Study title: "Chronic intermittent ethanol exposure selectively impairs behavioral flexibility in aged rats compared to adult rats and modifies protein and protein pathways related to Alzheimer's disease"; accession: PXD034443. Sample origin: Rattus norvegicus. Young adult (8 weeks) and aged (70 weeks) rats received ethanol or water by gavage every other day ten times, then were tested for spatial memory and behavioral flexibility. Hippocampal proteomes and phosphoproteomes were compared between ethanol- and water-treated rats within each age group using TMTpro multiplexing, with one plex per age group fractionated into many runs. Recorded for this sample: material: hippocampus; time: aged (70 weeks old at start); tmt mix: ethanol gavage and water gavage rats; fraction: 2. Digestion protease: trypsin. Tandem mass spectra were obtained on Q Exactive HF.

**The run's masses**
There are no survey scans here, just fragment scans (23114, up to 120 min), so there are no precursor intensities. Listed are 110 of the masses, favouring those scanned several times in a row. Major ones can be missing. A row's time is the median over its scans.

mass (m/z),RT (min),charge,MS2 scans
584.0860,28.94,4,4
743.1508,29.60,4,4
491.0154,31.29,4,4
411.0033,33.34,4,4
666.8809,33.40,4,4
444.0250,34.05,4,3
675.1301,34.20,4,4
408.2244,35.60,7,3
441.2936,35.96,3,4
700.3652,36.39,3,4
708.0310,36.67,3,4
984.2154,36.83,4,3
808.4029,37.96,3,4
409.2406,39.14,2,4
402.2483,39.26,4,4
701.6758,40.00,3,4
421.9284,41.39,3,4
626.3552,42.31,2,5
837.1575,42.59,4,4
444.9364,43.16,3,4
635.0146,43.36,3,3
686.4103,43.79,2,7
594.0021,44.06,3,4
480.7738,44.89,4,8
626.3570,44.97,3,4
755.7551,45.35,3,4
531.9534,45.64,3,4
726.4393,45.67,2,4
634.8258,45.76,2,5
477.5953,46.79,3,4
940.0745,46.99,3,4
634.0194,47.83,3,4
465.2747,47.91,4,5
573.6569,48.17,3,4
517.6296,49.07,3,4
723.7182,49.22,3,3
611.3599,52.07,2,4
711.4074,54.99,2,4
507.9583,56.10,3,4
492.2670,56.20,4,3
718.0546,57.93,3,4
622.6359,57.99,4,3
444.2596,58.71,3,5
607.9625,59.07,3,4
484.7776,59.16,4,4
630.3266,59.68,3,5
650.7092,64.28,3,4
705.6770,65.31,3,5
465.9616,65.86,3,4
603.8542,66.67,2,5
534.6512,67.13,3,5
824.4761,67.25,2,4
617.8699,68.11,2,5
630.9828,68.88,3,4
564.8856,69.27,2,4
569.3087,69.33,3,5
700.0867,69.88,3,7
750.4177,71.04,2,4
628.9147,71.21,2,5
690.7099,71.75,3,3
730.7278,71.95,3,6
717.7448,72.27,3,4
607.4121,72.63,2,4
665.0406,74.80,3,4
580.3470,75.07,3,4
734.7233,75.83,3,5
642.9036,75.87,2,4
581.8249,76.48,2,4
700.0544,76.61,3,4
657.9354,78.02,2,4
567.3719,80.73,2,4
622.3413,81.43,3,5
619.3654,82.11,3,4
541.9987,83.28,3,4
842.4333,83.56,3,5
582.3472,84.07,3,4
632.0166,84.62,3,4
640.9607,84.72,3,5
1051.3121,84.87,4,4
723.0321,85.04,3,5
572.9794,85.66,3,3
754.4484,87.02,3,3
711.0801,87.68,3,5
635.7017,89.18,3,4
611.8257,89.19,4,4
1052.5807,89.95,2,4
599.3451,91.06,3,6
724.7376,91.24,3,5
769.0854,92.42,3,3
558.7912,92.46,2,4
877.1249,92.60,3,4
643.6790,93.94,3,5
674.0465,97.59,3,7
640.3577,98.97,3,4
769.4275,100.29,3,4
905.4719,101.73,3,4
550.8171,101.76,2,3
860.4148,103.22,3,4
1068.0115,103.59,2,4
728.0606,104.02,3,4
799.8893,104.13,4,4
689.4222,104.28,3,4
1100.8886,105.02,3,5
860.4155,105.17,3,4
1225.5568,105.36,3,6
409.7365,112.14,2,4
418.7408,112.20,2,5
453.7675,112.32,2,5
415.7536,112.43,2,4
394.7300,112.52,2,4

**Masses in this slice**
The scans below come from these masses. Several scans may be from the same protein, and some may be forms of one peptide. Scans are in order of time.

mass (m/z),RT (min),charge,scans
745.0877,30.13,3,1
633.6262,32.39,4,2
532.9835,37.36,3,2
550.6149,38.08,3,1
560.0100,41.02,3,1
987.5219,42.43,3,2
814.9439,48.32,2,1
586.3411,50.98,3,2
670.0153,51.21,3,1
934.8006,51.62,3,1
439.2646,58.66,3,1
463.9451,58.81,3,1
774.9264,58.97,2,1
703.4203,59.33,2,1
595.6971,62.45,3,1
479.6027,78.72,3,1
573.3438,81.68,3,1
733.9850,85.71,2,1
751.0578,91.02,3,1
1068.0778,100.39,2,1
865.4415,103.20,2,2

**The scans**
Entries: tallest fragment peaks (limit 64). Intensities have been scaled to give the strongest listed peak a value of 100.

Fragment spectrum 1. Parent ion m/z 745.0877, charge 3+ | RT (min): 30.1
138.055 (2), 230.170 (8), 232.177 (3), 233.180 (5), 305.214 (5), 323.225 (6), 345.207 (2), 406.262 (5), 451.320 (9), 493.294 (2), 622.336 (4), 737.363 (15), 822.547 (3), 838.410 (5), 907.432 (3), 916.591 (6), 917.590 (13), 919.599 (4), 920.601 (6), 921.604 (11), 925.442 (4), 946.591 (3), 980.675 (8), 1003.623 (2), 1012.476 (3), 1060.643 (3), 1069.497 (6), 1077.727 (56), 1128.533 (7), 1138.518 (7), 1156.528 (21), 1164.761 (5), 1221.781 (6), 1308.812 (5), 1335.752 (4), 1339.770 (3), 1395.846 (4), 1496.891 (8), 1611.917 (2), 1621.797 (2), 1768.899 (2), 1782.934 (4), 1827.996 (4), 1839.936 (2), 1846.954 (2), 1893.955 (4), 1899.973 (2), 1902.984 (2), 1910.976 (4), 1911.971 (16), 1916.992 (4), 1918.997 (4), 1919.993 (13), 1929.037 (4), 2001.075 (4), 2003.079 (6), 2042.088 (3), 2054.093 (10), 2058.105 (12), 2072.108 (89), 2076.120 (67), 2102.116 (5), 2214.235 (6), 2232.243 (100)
What each peak is: 451.320 -> y1, 980.675 -> y3, 1077.727 -> y4, 1164.761 -> y5, 1221.781 -> y6, 1308.812 -> y7, 1395.846 -> y8, 1496.891 -> y9, 1611.917 -> y10, 1827.996 -> y12, 406.262 -> b1, 493.294 -> b2, 622.336 -> b3, 737.363 -> b4, 838.410 -> b5, 925.442 -> b6, 1012.476 -> b7, 1069.497 -> b8, 1156.528 -> b9, 1782.934 -> b12, 907.432 -> b6-H2O, 1138.518 -> b9-H2O, 1128.533 -> a9, 305.214 -> cleaved tag
Candidate peptides: {"[TMTpro]-TSEDTSSGSPPK[TMTpro]K[TMTpro]": "99%"}
Protein: Apoptosis inhibitor 5 (Api5, B1WC49)

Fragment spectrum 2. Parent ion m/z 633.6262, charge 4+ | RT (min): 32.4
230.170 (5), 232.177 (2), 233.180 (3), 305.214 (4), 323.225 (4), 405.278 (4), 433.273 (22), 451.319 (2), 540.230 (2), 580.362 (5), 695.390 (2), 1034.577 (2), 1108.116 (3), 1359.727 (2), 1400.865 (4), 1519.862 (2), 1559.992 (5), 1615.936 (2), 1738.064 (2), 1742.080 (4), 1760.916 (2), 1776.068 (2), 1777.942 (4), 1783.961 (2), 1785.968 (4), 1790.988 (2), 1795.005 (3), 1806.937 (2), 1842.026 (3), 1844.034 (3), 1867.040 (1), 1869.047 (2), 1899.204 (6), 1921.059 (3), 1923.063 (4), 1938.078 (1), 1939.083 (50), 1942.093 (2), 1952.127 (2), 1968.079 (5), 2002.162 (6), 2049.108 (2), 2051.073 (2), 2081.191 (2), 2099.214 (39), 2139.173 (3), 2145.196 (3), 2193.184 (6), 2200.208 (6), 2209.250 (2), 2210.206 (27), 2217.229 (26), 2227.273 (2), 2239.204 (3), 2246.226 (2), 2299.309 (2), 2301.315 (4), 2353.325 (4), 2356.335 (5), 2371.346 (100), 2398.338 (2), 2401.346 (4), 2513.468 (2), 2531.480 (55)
What each peak is: 451.319 -> y1, 580.362 -> y2, 695.390 -> y3, 1559.992 -> y5, 1776.068 -> y7, 2002.162 -> y9, 2099.214 -> y10, 433.273 -> b1, 1952.127 -> b9, 405.278 -> a1, 2531.480 -> parent, 305.214 -> cleaved tag
Candidate peptides: {"[TMTpro]-QPPETDK[TMTpro]K[TMTpro]N[Deamidated]EK[TMTpro]": "99%"}
Protein: Protein LYRIC (Mtdh, Q9Z1W6)

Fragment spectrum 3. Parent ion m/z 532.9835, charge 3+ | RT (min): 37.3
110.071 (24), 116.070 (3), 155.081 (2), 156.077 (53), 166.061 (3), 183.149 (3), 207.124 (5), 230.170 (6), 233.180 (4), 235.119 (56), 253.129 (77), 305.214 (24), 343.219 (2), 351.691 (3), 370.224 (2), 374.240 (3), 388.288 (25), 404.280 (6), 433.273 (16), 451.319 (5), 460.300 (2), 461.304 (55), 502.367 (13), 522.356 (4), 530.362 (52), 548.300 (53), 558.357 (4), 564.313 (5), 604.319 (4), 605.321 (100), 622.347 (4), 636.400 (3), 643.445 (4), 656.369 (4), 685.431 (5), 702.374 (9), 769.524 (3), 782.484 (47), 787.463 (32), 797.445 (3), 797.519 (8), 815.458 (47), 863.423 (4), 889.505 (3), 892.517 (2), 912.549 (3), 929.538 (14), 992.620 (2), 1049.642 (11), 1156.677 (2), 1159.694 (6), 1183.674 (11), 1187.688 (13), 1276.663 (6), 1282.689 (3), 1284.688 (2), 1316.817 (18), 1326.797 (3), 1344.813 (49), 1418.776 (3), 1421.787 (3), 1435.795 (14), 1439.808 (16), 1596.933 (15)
What each peak is: 156.077 -> y1, 253.129 -> y2, 685.431 -> y3, 343.219 -> y3++, 782.484 -> y4, 992.620 -> y6, 1049.642 -> y7, 433.273 -> b1, 548.300 -> b2, 605.321 -> b3, 702.374 -> b4, 815.458 -> b5, 1344.813 -> b7, 235.119 -> y2-H2O, 797.445 -> b5-H2O, 1326.797 -> b7-H2O, 787.463 -> a5, 1316.817 -> a7, 1596.933 -> parent, 155.081 -> internal-GP, 502.367 -> internal-PK[TMTpro]-CO, 530.362 -> internal-PK[TMTpro], 643.445 -> internal-LPK[TMTpro], 110.071 -> H immonium, 305.214 -> cleaved tag
Candidate peptides: {"[TMTpro]-QDGPLPK[TMTpro]PH": "99%"}
Protein: Vesicle-associated membrane protein-associated protein A (Vapa, Q9Z270)

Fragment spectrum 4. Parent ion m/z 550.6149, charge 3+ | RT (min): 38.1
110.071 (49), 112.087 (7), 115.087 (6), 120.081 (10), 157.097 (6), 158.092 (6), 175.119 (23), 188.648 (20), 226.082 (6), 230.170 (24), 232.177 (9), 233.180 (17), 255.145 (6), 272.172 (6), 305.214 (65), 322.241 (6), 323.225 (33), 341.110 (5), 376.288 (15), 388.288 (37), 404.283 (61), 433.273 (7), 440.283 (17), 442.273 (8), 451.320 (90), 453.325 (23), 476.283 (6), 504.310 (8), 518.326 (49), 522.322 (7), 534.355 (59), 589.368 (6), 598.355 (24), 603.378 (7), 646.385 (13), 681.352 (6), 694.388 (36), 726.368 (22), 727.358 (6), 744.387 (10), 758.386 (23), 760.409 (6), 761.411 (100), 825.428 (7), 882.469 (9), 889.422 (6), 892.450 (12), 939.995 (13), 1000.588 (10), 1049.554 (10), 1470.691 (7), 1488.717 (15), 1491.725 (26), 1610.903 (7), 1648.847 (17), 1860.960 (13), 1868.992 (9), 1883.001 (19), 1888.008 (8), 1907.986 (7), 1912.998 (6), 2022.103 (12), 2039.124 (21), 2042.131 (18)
What each peak is: 451.320 -> y1, 598.355 -> y2, 758.386 -> y3, 889.422 -> y4, 404.283 -> b1, 518.326 -> b2, 646.385 -> b3, 761.411 -> b4, 892.450 -> b5, 534.355 -> y2-CH4SO, 694.388 -> y3-CH4SO, 825.428 -> y4-CH4SO, 744.387 -> b4-NH3, 376.288 -> a1, 305.214 -> cleaved tag
Candidate peptides: {"[TMTpro]-VNQDMC[Carbamidomethyl]M[Oxidation]K[TMTpro]": "99%"}
Protein: Lambda-crystallin homolog (Cryl1, Q811X6)

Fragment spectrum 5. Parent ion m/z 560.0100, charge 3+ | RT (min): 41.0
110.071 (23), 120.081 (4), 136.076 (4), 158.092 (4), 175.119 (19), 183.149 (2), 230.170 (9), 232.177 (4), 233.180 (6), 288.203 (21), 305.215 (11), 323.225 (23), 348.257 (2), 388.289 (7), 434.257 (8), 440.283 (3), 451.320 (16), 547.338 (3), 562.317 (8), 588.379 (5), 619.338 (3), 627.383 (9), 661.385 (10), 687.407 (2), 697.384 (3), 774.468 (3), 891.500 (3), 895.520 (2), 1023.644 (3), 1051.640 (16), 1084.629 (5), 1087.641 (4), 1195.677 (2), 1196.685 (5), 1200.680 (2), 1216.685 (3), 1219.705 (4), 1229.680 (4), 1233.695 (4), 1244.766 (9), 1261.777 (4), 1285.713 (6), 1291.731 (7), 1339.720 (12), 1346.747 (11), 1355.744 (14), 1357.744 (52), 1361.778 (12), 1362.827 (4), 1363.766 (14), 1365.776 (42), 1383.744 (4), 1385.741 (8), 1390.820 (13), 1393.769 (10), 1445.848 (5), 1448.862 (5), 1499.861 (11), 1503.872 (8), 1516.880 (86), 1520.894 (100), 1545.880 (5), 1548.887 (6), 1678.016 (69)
What each peak is: 175.119 -> y1, 288.203 -> y2, 627.383 -> y5, 1244.766 -> y8, 434.257 -> b1, 619.338 -> b3, 1051.640 -> b4, 1261.777 -> b6, 1390.820 -> b7, 158.092 -> y1-NH3, 1023.644 -> a4, 1362.827 -> a7, 1678.016 -> parent, 305.215 -> cleaved tag
Candidate peptides: {"[TMTpro]-EGQK[TMTpro]PLELR": "85%", "another sequence or form": "15%"}
Protein: Ras-specific guanine nucleotide-releasing factor 2 (Rasgrf2, Q99JE4)

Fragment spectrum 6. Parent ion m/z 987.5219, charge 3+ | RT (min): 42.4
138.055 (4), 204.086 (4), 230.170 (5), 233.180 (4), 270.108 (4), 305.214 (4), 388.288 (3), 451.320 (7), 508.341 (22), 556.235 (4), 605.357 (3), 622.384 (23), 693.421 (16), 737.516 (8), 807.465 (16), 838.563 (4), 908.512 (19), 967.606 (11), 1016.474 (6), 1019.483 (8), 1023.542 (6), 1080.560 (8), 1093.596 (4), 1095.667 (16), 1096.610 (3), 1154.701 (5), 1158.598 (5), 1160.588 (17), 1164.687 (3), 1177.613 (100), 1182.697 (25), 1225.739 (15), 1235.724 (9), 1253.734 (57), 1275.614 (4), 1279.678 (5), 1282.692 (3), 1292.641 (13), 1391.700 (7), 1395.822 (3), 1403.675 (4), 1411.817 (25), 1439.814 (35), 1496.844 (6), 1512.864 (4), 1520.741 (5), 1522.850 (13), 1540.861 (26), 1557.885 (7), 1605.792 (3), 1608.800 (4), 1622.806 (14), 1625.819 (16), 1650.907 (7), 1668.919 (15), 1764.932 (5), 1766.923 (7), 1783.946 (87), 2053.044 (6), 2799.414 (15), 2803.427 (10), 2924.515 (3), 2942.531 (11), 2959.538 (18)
What each peak is: 451.320 -> y1, 508.341 -> y2, 622.384 -> y3, 693.421 -> y4, 807.465 -> y5, 908.512 -> y6, 1023.542 -> y7, 1080.560 -> y8, 1177.613 -> y9, 1292.641 -> y10, 737.516 -> b1, 838.563 -> b2, 967.606 -> b3, 1095.667 -> b4, 1182.697 -> b5, 1253.734 -> b6, 1439.814 -> b7, 1540.861 -> b8, 1668.919 -> b9, 1783.946 -> b10, 2053.044 -> b13, 605.357 -> y3-NH3, 1160.588 -> y9-NH3, 1275.614 -> y10-NH3, 1403.675 -> y11-NH3, 1164.687 -> b5-H2O, 1235.724 -> b6-H2O, 1522.850 -> b8-H2O, 1650.907 -> b9-H2O, 1766.923 -> b10-NH3, 1154.701 -> a5, 1225.739 -> a6, 1411.817 -> a7, 1512.864 -> a8, 270.108 -> internal-DPG, 556.235 -> internal-PGDTNA, 305.214 -> cleaved tag
Candidate peptides: {"[TMTpro]-K[TMTpro]TEQSAWTQDPGDTNANGK[TMTpro]": "99%"}
Protein: Protein LYRIC (Mtdh, Q9Z1W6)

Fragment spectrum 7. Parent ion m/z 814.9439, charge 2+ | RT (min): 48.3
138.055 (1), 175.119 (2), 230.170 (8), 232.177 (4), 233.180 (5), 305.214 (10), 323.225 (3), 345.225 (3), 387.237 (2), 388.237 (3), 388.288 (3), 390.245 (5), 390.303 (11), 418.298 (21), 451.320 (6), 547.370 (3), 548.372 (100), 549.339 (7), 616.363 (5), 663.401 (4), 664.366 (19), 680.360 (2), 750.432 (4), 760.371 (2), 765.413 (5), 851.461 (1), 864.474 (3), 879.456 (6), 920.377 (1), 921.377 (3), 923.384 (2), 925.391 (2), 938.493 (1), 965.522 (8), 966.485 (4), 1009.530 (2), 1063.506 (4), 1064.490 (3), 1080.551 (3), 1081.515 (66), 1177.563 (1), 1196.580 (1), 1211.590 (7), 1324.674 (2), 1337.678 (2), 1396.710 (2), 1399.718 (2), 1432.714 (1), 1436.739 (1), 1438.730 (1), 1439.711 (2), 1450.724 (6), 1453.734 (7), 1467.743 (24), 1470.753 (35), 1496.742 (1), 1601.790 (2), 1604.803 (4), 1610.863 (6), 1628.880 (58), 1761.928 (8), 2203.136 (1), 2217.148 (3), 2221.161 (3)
What each peak is: 451.320 -> y1, 548.372 -> y2, 663.401 -> y3, 750.432 -> y4, 864.474 -> y5, 965.522 -> y6, 1080.551 -> y7, 1211.590 -> y8, 418.298 -> b1, 549.339 -> b2, 664.366 -> b3, 765.413 -> b4, 879.456 -> b5, 966.485 -> b6, 1081.515 -> b7, 1063.506 -> b7-H2O, 1064.490 -> b7-NH3, 390.303 -> a1, 851.461 -> a5, 938.493 -> a6, 1628.880 -> parent, 305.214 -> cleaved tag
Candidate peptides: {"[TMTpro]-IMDTNSDPK[TMTpro]": "99%"}
Protein: Prolyl endopeptidase-like (Prepl, Q5HZA6)

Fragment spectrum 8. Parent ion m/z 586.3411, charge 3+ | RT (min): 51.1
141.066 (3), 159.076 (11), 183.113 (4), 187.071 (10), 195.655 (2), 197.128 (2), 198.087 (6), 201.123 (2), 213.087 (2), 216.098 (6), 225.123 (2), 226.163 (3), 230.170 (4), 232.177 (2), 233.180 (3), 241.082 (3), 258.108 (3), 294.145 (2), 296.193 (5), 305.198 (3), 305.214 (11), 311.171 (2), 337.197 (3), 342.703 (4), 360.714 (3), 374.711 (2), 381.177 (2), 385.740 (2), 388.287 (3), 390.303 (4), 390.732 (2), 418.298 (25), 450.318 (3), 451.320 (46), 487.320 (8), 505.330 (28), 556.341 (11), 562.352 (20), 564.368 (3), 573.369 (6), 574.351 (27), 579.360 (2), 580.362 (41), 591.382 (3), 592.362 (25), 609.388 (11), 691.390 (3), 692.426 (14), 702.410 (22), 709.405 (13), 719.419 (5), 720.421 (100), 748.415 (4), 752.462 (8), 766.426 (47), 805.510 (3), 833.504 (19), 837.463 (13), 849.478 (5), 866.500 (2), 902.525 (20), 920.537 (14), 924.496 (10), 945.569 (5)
What each peak is: 451.320 -> y1, 226.163 -> y1++, 580.362 -> y2, 709.405 -> y3, 766.426 -> y4, 837.463 -> y5, 924.496 -> y6, 418.298 -> b1, 505.330 -> b2, 592.362 -> b3, 720.421 -> b4, 833.504 -> b5, 920.537 -> b6, 562.352 -> y2-H2O, 691.390 -> y3-H2O, 748.415 -> y4-H2O, 374.711 -> y4-H2O++, 487.320 -> b2-H2O, 574.351 -> b3-H2O, 702.410 -> b4-H2O, 902.525 -> b6-H2O, 390.303 -> a1, 564.368 -> a3, 692.426 -> a4, 805.510 -> a5, 141.066 -> internal-SA-H2O, 159.076 -> internal-SA, 183.113 -> internal-LS-H2O, 187.071 -> internal-GE, 198.087 -> internal-SQ-H2O, 201.123 -> internal-LS, 216.098 -> internal-SQ, 258.108 -> internal-AGE, 305.214 -> cleaved tag
Candidate peptides: {"[TMTpro]-LSSQLSAGEEK[TMTpro]": "90%"}
Protein: Protein LYRIC (Mtdh, Q9Z1W6)

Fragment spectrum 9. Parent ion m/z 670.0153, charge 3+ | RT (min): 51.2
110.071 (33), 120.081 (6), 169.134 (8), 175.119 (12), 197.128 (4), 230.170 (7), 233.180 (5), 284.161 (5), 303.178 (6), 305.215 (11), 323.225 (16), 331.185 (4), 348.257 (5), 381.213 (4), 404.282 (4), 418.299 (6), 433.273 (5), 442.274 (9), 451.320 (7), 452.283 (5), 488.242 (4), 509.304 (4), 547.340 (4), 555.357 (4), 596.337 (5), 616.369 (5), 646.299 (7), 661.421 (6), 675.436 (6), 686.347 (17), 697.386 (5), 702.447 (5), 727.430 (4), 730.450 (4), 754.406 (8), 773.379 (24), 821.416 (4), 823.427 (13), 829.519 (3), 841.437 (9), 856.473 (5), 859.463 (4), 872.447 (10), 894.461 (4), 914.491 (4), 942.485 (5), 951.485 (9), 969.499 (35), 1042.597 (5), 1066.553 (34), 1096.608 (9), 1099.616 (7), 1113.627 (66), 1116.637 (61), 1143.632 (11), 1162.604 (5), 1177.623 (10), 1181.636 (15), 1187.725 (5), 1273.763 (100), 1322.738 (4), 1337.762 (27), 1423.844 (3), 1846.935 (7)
What each peak is: 175.119 -> y1, 488.242 -> y4, 686.347 -> y6, 773.379 -> y7, 872.447 -> y8, 969.499 -> y9, 1066.553 -> y10, 452.283 -> b1, 509.304 -> b2, 596.337 -> b3, 697.386 -> b4, 754.406 -> b5, 841.437 -> b6, 942.485 -> b7, 951.485 -> y9-H2O, 823.427 -> b6-H2O, 914.491 -> a7, 284.161 -> internal-PVS, 381.213 -> internal-PPVS, 120.081 -> F immonium, 305.215 -> cleaved tag
Candidate peptides: {"[TMTpro]-FGSTGSTPPVSPTPSER": "99%"}
Protein: Myocardin related transcription factor A (Mrtfa, A0A0G2JXC5)

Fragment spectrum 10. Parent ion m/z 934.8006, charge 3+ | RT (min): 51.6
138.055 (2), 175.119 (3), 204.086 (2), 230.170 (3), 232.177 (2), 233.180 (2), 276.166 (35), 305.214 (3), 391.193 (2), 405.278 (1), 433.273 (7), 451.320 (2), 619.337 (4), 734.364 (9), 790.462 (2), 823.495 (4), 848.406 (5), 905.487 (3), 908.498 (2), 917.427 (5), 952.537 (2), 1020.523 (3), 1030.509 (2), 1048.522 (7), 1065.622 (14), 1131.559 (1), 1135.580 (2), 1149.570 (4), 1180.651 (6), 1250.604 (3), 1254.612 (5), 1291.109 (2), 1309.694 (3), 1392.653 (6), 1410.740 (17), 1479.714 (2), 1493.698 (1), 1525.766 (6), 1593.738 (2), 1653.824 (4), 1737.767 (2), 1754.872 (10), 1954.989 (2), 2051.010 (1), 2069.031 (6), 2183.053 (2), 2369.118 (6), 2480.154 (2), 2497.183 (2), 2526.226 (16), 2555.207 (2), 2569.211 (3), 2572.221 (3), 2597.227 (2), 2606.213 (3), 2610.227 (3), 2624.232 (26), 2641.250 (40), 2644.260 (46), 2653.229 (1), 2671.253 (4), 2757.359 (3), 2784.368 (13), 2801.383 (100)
What each peak is: 175.119 -> y1, 276.166 -> y2, 391.193 -> y3, 823.495 -> y4, 952.537 -> y5, 1065.622 -> y6, 1180.651 -> y7, 1309.694 -> y8, 1410.740 -> y9, 1525.766 -> y10, 1653.824 -> y11, 1754.872 -> y12, 1954.989 -> y14, 2069.031 -> y15, 433.273 -> b1, 619.337 -> b3, 734.364 -> b4, 848.406 -> b5, 1048.522 -> b7, 1149.570 -> b8, 1392.653 -> b10, 1493.698 -> b11, 1737.767 -> b13, 2051.010 -> y15-H2O, 917.427 -> b6-H2O, 1030.509 -> b7-H2O, 1131.559 -> b8-H2O, 405.278 -> a1, 1020.523 -> a7, 790.462 -> internal-DLEK[TMTpro], 305.214 -> cleaved tag
Candidate peptides: {"[TMTpro]-QGEDNSITQDTEDLEK[TMTpro]DTR": "99%"}
Protein: Protein LYRIC (Mtdh, Q9Z1W6)

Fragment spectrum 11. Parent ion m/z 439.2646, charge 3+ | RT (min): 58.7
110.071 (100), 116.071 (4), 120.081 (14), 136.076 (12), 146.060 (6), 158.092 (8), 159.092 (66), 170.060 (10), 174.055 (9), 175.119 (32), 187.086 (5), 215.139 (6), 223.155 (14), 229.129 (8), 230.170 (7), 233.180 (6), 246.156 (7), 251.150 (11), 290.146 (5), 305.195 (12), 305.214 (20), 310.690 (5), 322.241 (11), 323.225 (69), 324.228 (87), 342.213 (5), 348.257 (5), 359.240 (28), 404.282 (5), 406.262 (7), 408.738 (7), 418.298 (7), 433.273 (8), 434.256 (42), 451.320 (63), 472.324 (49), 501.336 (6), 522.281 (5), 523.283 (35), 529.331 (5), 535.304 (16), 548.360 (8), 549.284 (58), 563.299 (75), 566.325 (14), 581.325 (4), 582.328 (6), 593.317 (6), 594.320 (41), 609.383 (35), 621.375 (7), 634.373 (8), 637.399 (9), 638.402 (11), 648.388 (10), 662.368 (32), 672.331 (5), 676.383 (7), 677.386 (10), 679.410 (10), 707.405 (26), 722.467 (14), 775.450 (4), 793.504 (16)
What each peak is: 175.119 -> y1, 246.156 -> y2, 359.240 -> y3, 472.324 -> y4, 609.383 -> y5, 305.195 -> y5++, 722.467 -> y6, 793.504 -> y7, 523.283 -> b1, 594.320 -> b2, 707.405 -> b3, 158.092 -> y1-NH3, 229.129 -> y2-NH3, 342.213 -> y3-NH3, 566.325 -> a2, 679.410 -> a3, 223.155 -> internal-LH-CO, 251.150 -> internal-LH, 110.071 -> H immonium, 159.092 -> W immonium, 305.214 -> cleaved tag
Candidate peptides: {"[TMTpro]-W[Dioxidation]ALHILAR": "90%"}
Protein: Importin 7 (Predicted), isoform CRA_c (Ipo7, A6I801)

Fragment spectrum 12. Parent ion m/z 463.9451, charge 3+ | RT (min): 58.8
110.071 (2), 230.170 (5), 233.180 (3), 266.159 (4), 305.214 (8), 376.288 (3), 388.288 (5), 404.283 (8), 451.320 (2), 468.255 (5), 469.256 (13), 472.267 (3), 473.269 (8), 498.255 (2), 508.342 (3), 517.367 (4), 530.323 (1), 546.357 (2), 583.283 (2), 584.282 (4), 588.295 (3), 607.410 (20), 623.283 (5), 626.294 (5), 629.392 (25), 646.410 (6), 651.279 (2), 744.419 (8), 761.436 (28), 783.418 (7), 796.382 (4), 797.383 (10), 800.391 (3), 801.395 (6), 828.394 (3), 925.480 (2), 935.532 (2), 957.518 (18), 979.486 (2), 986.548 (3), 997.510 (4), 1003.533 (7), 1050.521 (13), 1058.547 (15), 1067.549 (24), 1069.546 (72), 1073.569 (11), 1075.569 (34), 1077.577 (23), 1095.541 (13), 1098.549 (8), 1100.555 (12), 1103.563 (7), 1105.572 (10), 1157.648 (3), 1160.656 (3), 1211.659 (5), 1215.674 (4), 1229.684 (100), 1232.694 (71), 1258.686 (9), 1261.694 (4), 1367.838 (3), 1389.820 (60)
What each peak is: 451.320 -> y1, 508.342 -> y2, 607.410 -> y3, 744.419 -> y4, 986.548 -> y6, 404.283 -> b1, 517.367 -> b2, 646.410 -> b3, 783.418 -> b4, 376.288 -> a1, 1389.820 -> parent, 305.214 -> cleaved tag
Candidate peptides: {"[TMTpro]-VLEDVGK[TMTpro] with a sodium ion in place of a proton (+21.982 Da) (unlocalised)": "40%", "another sequence or form": "60%"}
Protein: Protein kinase C and casein kinase substrate in neurons protein 1 (Pacsin1, Q9Z0W5), if the peptide is right

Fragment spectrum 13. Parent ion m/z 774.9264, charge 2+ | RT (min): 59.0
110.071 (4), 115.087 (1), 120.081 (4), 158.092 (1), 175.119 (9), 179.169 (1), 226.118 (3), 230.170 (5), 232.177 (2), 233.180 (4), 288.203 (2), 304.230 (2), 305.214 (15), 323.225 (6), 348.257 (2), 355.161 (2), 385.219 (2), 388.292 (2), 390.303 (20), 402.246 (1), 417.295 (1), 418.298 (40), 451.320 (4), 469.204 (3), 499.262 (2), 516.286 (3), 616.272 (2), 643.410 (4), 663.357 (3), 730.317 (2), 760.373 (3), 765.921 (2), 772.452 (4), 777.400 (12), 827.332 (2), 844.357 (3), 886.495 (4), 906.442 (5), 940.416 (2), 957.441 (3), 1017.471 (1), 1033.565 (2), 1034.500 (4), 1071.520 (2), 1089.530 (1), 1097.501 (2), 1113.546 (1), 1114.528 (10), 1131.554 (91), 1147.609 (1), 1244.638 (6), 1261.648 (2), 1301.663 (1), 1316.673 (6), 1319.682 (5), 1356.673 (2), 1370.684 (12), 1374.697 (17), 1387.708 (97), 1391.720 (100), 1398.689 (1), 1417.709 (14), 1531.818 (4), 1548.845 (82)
What each peak is: 175.119 -> y1, 288.203 -> y2, 402.246 -> y3, 516.286 -> y4, 663.357 -> y5, 777.400 -> y6, 906.442 -> y7, 1034.500 -> y8, 1131.554 -> y9, 418.298 -> b1, 643.410 -> b3, 772.452 -> b4, 886.495 -> b5, 1033.565 -> b6, 1147.609 -> b7, 1261.648 -> b8, 158.092 -> y1-NH3, 385.219 -> y3-NH3, 499.262 -> y4-NH3, 760.373 -> y6-NH3, 1017.471 -> y8-NH3, 1113.546 -> y9-H2O, 1114.528 -> y9-NH3, 390.303 -> a1, 765.921 -> parent-H2O++, 1548.845 -> parent, 355.161 -> internal-PQE, 469.204 -> internal-PQEN, 616.272 -> internal-PQENF, 730.317 -> internal-PQENFN, 120.081 -> F immonium, 305.214 -> cleaved tag
Candidate peptides: {"[TMTpro]-LPQENFNNLR": "99%"}
Protein: SH3 domain-binding protein 1 (Sh3bp1, D3ZFJ3)

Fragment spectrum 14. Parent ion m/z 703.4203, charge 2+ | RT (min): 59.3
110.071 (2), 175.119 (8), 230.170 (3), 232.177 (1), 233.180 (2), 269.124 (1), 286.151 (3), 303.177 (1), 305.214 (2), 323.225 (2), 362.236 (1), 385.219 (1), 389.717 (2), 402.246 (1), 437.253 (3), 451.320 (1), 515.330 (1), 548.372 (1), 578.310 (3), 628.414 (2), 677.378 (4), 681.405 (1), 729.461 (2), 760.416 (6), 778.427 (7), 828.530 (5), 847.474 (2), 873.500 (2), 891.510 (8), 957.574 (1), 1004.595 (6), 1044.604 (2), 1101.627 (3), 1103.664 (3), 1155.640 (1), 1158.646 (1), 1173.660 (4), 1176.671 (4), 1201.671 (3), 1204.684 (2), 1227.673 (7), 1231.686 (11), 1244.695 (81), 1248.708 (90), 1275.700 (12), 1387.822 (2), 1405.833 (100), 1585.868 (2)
What each peak is: 175.119 -> y1, 303.177 -> y2, 402.246 -> y3, 515.330 -> y4, 628.414 -> y5, 729.461 -> y6, 828.530 -> y7, 957.574 -> y8, 1044.604 -> y9, 362.236 -> b1, 578.310 -> b3, 677.378 -> b4, 778.427 -> b5, 891.510 -> b6, 1004.595 -> b7, 1103.664 -> b8, 286.151 -> y2-NH3, 385.219 -> y3-NH3, 760.416 -> b5-H2O, 873.500 -> b6-H2O, 1405.833 -> parent, 305.214 -> cleaved tag
Candidate peptides: {"[TMTpro]-GSEVTLLVQR": "99%"}
Protein: Membrane-associated guanylate kinase, WW and PDZ domain-containing protein 1 (Magi1, Q4L1J4)

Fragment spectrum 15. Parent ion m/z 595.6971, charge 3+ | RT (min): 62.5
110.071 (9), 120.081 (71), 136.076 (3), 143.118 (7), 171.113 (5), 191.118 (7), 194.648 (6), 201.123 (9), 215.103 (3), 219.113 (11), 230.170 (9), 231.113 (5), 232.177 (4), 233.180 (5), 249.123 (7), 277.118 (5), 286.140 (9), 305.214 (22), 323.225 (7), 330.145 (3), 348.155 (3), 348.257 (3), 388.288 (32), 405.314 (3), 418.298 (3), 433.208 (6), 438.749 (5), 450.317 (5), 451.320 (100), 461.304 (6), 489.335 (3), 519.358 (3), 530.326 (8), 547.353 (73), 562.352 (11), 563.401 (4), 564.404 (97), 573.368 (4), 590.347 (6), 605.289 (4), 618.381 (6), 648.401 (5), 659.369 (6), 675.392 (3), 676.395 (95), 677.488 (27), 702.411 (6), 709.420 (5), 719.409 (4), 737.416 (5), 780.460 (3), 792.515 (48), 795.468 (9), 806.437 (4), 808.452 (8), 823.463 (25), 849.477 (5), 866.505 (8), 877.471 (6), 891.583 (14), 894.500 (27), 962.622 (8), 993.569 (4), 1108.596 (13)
What each peak is: 451.320 -> y1, 564.404 -> y2, 677.488 -> y3, 792.515 -> y4, 891.583 -> y5, 962.622 -> y6, 547.353 -> b2, 676.395 -> b3, 823.463 -> b4, 894.500 -> b5, 993.569 -> b6, 1108.596 -> b7, 530.326 -> b2-NH3, 659.369 -> b3-NH3, 806.437 -> b4-NH3, 877.471 -> b5-NH3, 438.749 -> b5-H2O++, 519.358 -> a2, 648.401 -> a3, 795.468 -> a4, 866.505 -> a5, 143.118 -> internal-AV-CO, 171.113 -> internal-AV, 191.118 -> internal-FA-CO, 215.103 -> internal-VD, 219.113 -> internal-FA, 249.123 -> internal-EF-CO, 277.118 -> internal-EF, 286.140 -> internal-AVD, 330.145 -> internal-EFA-H2O, 348.155 -> internal-EFA, 433.208 -> internal-FAVD, 562.352 -> internal-K[TMTpro]E, 709.420 -> internal-K[TMTpro]EF, 780.460 -> internal-K[TMTpro]EFA, 120.081 -> F immonium, 305.214 -> cleaved tag
Candidate peptides: {"NK[TMTpro]EFAVDIIK[TMTpro]": "99%"}
Protein: inorganic diphosphatase (Ppa1, Q499R7)

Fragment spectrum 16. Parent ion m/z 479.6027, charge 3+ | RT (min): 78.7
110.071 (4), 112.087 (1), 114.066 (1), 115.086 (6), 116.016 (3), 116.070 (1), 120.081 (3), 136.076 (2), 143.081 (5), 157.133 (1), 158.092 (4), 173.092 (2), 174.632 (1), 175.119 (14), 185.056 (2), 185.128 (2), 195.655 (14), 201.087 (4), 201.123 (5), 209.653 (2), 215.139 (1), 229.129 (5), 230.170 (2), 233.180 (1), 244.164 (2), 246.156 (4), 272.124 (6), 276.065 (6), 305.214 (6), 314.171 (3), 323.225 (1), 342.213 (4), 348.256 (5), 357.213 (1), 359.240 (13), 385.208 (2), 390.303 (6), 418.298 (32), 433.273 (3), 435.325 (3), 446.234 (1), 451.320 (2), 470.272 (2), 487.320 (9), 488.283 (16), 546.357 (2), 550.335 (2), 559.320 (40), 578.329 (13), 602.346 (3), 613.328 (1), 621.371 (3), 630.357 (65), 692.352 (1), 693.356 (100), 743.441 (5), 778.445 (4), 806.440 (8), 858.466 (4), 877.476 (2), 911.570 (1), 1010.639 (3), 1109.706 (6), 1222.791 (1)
What each peak is: 175.119 -> y1, 246.156 -> y2, 359.240 -> y3, 488.283 -> y4, 559.320 -> y5, 630.357 -> y6, 743.441 -> y7, 858.466 -> y8, 418.298 -> b1, 578.329 -> b2, 693.356 -> b3, 806.440 -> b4, 877.476 -> b5, 158.092 -> y1-NH3, 229.129 -> y2-NH3, 342.213 -> y3-NH3, 470.272 -> y4-H2O, 613.328 -> y6-NH3, 390.303 -> a1, 550.335 -> a2, 778.445 -> a4, 115.086 -> internal-AA-CO, 143.081 -> internal-AA, 157.133 -> internal-IA-CO, 173.092 -> internal-AE-CO, 185.128 -> internal-IA, 201.087 -> internal-AE, 272.124 -> internal-AAE, 276.065 -> internal-C[Carbamidomethyl]D, 314.171 -> internal-AEL, 385.208 -> internal-IAAE, 112.087 -> R-NH3 immonium, 305.214 -> cleaved tag
Candidate peptides: {"[TMTpro]-IC[Carbamidomethyl]DIAAELAR via the M+1 peak": "99%"}
Protein: Importin 5 (Ipo5, A0ABK0LAL4)

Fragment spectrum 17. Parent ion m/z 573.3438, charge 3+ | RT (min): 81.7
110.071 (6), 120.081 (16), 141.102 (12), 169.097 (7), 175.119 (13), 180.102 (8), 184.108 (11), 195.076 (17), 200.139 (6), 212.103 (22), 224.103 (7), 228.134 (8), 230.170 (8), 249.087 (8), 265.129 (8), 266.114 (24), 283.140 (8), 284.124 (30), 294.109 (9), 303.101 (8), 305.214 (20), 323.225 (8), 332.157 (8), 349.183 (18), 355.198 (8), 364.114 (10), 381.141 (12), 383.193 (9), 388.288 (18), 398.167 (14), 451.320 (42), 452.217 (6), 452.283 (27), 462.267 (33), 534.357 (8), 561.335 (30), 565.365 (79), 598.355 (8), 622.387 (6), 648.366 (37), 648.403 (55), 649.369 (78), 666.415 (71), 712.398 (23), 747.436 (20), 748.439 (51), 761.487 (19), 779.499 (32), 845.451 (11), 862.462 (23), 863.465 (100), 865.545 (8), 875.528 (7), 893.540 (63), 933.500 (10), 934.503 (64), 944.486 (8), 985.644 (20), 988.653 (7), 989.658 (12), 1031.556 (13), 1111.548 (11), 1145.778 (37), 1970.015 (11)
What each peak is: 451.320 -> y1, 712.398 -> y3, 452.283 -> b1, 565.365 -> b2, 666.415 -> b3, 779.499 -> b4, 893.540 -> b5, 648.403 -> b3-H2O, 761.487 -> b4-H2O, 875.528 -> b5-H2O, 865.545 -> a5, 120.081 -> F immonium, 305.214 -> cleaved tag
Candidate peptides: {"[TMTpro]-FLTLNIM[Oxidation]NK[TMTpro]": "95%"}
Protein: Prolyl endopeptidase-like (Prepl, Q5HZA6)

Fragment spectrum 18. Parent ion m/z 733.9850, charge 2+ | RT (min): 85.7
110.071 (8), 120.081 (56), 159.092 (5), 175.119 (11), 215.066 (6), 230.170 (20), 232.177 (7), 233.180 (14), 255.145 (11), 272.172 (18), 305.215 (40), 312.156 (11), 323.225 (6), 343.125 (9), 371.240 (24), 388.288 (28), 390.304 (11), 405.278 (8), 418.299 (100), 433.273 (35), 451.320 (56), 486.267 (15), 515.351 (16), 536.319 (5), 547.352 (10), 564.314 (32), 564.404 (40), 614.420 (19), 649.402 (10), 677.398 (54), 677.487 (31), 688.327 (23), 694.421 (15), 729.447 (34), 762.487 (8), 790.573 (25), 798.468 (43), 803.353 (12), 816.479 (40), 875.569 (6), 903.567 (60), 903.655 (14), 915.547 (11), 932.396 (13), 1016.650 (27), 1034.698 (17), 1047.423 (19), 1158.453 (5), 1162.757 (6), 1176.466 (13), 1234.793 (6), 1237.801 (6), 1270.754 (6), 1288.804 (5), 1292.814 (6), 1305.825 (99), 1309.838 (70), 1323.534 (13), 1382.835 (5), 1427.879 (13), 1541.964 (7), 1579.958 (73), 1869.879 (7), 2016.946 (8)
What each peak is: 451.320 -> y1, 564.404 -> y2, 677.487 -> y3, 790.573 -> y4, 903.655 -> y5, 1034.698 -> y6, 433.273 -> b1, 564.314 -> b2, 677.398 -> b3, 903.567 -> b5, 1016.650 -> b6, 405.278 -> a1, 536.319 -> a2, 649.402 -> a3, 875.569 -> a5, 305.215 -> cleaved tag
Candidate peptides: {"[TMTpro]-QMLLILK[TMTpro]": "99%"}
Protein: AarF domain-containing protein kinase 1 (Adck1, A0A8I5Y874)

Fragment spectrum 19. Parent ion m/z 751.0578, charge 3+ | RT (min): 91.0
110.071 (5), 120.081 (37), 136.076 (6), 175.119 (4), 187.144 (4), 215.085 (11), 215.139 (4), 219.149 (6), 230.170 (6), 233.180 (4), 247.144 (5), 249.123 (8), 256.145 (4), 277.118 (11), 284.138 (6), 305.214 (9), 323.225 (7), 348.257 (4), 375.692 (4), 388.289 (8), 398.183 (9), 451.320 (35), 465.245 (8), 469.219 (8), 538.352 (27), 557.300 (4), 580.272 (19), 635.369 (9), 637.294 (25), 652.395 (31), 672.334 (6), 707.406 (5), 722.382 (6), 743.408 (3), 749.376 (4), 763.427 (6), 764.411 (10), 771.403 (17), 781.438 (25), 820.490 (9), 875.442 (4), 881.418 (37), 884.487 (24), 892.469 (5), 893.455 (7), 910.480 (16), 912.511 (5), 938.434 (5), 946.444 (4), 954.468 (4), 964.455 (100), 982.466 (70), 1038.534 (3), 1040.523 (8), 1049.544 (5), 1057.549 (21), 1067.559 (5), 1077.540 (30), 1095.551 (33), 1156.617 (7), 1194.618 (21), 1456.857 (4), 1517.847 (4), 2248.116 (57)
What each peak is: 451.320 -> y1, 538.352 -> y2, 652.395 -> y3, 781.438 -> y4, 910.480 -> y5, 1057.549 -> y6, 1156.617 -> y7, 465.245 -> b1, 580.272 -> b2, 637.294 -> b3, 881.418 -> b5, 982.466 -> b6, 1095.551 -> b7, 1194.618 -> b8, 635.369 -> y3-NH3, 763.427 -> y4-H2O, 764.411 -> y4-NH3, 892.469 -> y5-H2O, 893.455 -> y5-NH3, 1040.523 -> y6-NH3, 964.455 -> b6-H2O, 1077.540 -> b7-H2O, 954.468 -> a6, 1067.559 -> a7, 187.144 -> internal-TI-CO, 215.139 -> internal-TI, 219.149 -> internal-VF-CO, 247.144 -> internal-VF, 249.123 -> internal-FE-CO, 277.118 -> internal-FE, 120.081 -> F immonium, 305.214 -> cleaved tag
Candidate peptides: {"[TMTpro]-C[Carbamidomethyl]N[Deamidated]GLMTIVFEENSK[TMTpro]": "99%"}
Protein: Ras-specific guanine nucleotide-releasing factor 2 (Rasgrf2, Q99JE4)

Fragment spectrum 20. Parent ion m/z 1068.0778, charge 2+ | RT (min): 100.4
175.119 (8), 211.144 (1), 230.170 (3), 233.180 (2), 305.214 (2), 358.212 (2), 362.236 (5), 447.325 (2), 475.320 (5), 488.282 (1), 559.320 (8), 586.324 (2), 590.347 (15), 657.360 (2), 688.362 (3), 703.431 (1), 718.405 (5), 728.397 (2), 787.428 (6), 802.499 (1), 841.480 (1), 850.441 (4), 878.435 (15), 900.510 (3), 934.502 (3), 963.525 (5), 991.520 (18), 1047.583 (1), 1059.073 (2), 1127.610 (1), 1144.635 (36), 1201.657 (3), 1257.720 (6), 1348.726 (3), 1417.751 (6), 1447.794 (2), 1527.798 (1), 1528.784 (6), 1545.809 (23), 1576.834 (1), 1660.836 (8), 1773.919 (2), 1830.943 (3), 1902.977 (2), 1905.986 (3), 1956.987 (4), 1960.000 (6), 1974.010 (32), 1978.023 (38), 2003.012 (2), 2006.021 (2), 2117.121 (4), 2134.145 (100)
What each peak is: 175.119 -> y1, 488.282 -> y4, 559.320 -> y5, 688.362 -> y6, 787.428 -> y7, 934.502 -> y8, 1047.583 -> y9, 1144.635 -> y10, 1257.720 -> y11, 1417.751 -> y12, 1545.809 -> y13, 1660.836 -> y14, 1773.919 -> y15, 362.236 -> b1, 475.320 -> b2, 590.347 -> b3, 718.405 -> b4, 878.435 -> b5, 991.520 -> b6, 1201.657 -> b8, 1348.726 -> b9, 1447.794 -> b10, 1576.834 -> b11, 1127.610 -> y10-NH3, 1527.798 -> y13-H2O, 1528.784 -> y13-NH3, 447.325 -> a2, 850.441 -> a5, 963.525 -> a6, 1059.073 -> parent-H2O++, 211.144 -> internal-IP, 358.212 -> internal-PLF, 586.324 -> internal-PLFVE, 657.360 -> internal-PLFVEA, 305.214 -> cleaved tag
Candidate peptides: {"[TMTpro]-GIDQC[Carbamidomethyl]IPLFVEAALER": "99%"}
Protein: Importin 7 (Predicted), isoform CRA_c (Ipo7, A6I801)

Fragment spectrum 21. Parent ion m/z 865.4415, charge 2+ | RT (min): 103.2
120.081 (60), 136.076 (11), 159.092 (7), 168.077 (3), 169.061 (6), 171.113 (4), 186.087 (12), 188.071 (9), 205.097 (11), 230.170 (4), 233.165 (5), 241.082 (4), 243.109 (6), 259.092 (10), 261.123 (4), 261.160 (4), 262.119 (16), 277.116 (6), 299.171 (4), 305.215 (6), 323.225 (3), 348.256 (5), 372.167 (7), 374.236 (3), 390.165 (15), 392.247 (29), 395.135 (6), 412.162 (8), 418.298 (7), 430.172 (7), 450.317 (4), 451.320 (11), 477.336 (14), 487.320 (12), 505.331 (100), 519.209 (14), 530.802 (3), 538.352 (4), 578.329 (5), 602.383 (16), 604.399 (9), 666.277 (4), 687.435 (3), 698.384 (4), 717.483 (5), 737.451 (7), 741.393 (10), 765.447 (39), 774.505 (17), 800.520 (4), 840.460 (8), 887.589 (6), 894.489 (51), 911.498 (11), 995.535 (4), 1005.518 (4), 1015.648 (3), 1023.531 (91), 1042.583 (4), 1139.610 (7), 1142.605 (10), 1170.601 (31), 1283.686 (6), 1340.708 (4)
What each peak is: 205.097 -> y1, 262.119 -> y2, 392.247 -> b1, 505.331 -> b2, 602.383 -> b3, 765.447 -> b4, 894.489 -> b5, 1023.531 -> b6, 1170.601 -> b7, 1283.686 -> b8, 1340.708 -> b9, 372.167 -> y3-H2O, 430.172 -> y4-NH3, 487.320 -> b2-H2O, 1005.518 -> b6-H2O, 477.336 -> a2, 737.451 -> a4, 995.535 -> a6, 1142.605 -> a7, 171.113 -> internal-LG, 186.087 -> internal-GQ, 233.165 -> internal-FL-CO, 241.082 -> internal-EE-H2O, 243.109 -> internal-GQG, 259.092 -> internal-EE, 261.123 -> internal-PY, 261.160 -> internal-FL, 299.171 -> internal-LGQ, 390.165 -> internal-PYE, 519.209 -> internal-PYEE, 666.277 -> internal-PYEEF, 120.081 -> F immonium, 136.076 -> Y immonium, 159.092 -> W immonium, 305.215 -> cleaved tag
Candidate peptides: {"[TMTpro]-SIPYEEFLGQGW": "99%"}
Protein: Ras-specific guanine nucleotide-releasing factor 2 (Rasgrf2, Q99JE4)

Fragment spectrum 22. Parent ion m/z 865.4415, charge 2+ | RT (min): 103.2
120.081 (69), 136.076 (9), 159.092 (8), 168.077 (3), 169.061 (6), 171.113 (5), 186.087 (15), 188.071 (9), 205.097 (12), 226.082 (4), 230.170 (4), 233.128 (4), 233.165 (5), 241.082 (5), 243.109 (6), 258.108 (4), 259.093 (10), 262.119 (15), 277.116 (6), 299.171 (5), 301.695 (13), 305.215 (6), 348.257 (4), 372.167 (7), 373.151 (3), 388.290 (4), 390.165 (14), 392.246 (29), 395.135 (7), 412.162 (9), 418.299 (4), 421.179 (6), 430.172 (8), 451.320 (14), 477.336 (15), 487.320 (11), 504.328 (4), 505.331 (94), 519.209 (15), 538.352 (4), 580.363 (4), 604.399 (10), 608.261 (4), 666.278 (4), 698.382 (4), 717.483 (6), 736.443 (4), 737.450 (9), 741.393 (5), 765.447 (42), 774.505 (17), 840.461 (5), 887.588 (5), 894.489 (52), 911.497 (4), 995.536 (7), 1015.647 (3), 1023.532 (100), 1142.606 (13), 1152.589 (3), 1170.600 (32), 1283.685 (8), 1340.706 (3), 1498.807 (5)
The same precursor as scan 21 and at about the same time. Recurring here: scan 21's b4, b5, b6, b7, b8, b9, y1 and y2.
What each peak is: 205.097 -> y1, 262.119 -> y2, 392.246 -> b1, 505.331 -> b2, 765.447 -> b4, 894.489 -> b5, 1023.532 -> b6, 1170.600 -> b7, 1283.685 -> b8, 1340.706 -> b9, 372.167 -> y3-H2O, 373.151 -> y3-NH3, 430.172 -> y4-NH3, 487.320 -> b2-H2O, 1152.589 -> b7-H2O, 477.336 -> a2, 737.450 -> a4, 995.536 -> a6, 1142.606 -> a7, 171.113 -> internal-LG, 186.087 -> internal-GQ, 241.082 -> internal-EE-H2O, 243.109 -> internal-GQG, 259.093 -> internal-EE, 277.116 -> internal-EF, 299.171 -> internal-LGQ, 390.165 -> internal-PYE, 519.209 -> internal-PYEE, 666.278 -> internal-PYEEF, 120.081 -> F immonium, 136.076 -> Y immonium, 159.092 -> W immonium, 305.215 -> cleaved tag
Candidate peptides: {"[TMTpro]-SIPYEEFLGQGW": "99%"}
Protein: Ras-specific guanine nucleotide-releasing factor 2 (Rasgrf2, Q99JE4)

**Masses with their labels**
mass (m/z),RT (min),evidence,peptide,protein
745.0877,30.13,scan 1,[TMTpro]-TSEDTSSGSPPK[TMTpro]K[TMTpro],Api5
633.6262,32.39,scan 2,[TMTpro]-QPPETDK[TMTpro]K[TMTpro]N[Deamidated]EK[TMTpro],Mtdh
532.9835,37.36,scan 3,[TMTpro]-QDGPLPK[TMTpro]PH,Vapa
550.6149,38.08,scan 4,[TMTpro]-VNQDMC[Carbamidomethyl]M[Oxidation]K[TMTpro],Cryl1
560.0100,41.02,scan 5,[TMTpro]-EGQK[TMTpro]PLELR,Rasgrf2
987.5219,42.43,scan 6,[TMTpro]-K[TMTpro]TEQSAWTQDPGDTNANGK[TMTpro],Mtdh
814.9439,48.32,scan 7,[TMTpro]-IMDTNSDPK[TMTpro],Prepl
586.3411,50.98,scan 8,[TMTpro]-LSSQLSAGEEK[TMTpro],Mtdh
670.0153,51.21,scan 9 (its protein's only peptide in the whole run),[TMTpro]-FGSTGSTPPVSPTPSER,Mrtfa (rests on one peptide)
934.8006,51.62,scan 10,[TMTpro]-QGEDNSITQDTEDLEK[TMTpro]DTR,Mtdh
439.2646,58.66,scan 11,[TMTpro]-W[Dioxidation]ALHILAR,Ipo7
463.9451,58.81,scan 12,[TMTpro]-VLEDVGK[TMTpro] + a sodium ion in place of a proton (+21.982 Da) (site open) (only a guess),"Pacsin1, if the peptide is right"
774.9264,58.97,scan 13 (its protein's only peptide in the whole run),[TMTpro]-LPQENFNNLR,Sh3bp1 (rests on one peptide)
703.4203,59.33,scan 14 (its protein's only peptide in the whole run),[TMTpro]-GSEVTLLVQR,Magi1 (rests on one peptide)
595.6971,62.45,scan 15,NK[TMTpro]EFAVDIIK[TMTpro],Ppa1
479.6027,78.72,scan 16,[TMTpro]-IC[Carbamidomethyl]DIAAELAR via the M+1 peak,Ipo5
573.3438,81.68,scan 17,[TMTpro]-FLTLNIM[Oxidation]NK[TMTpro],Prepl
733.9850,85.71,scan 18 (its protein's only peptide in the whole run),[TMTpro]-QMLLILK[TMTpro],Adck1 (rests on one peptide)
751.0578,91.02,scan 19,[TMTpro]-C[Carbamidomethyl]N[Deamidated]GLMTIVFEENSK[TMTpro],Rasgrf2
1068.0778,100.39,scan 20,[TMTpro]-GIDQC[Carbamidomethyl]IPLFVEAALER,Ipo7
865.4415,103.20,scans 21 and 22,[TMTpro]-SIPYEEFLGQGW,Rasgrf2

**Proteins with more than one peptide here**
- Scans 2, 6, 8 and 10: 4 peptides of Protein LYRIC (Mtdh, Q9Z1W6). These scans cover residues 150-160, 292-302, 315-333 and 451-469 of its 581 residues.
- Scans 5, 19, 21 and 22: 3 peptides of Ras-specific guanine nucleotide-releasing factor 2 (Rasgrf2, Q99JE4). These scans cover residues 106-114, 592-605 and 973-984 of its 1190 residues.
- Scans 7 and 17: 2 peptides of Prolyl endopeptidase-like (Prepl, Q5HZA6). These scans cover residues 263-271 and 393-401 of its 726 residues.
- Scans 11 and 20: 2 peptides of Importin 7 (Predicted), isoform CRA_c (Ipo7, A6I801). These scans cover residues 263-270 and 753-768 of its 1038 residues.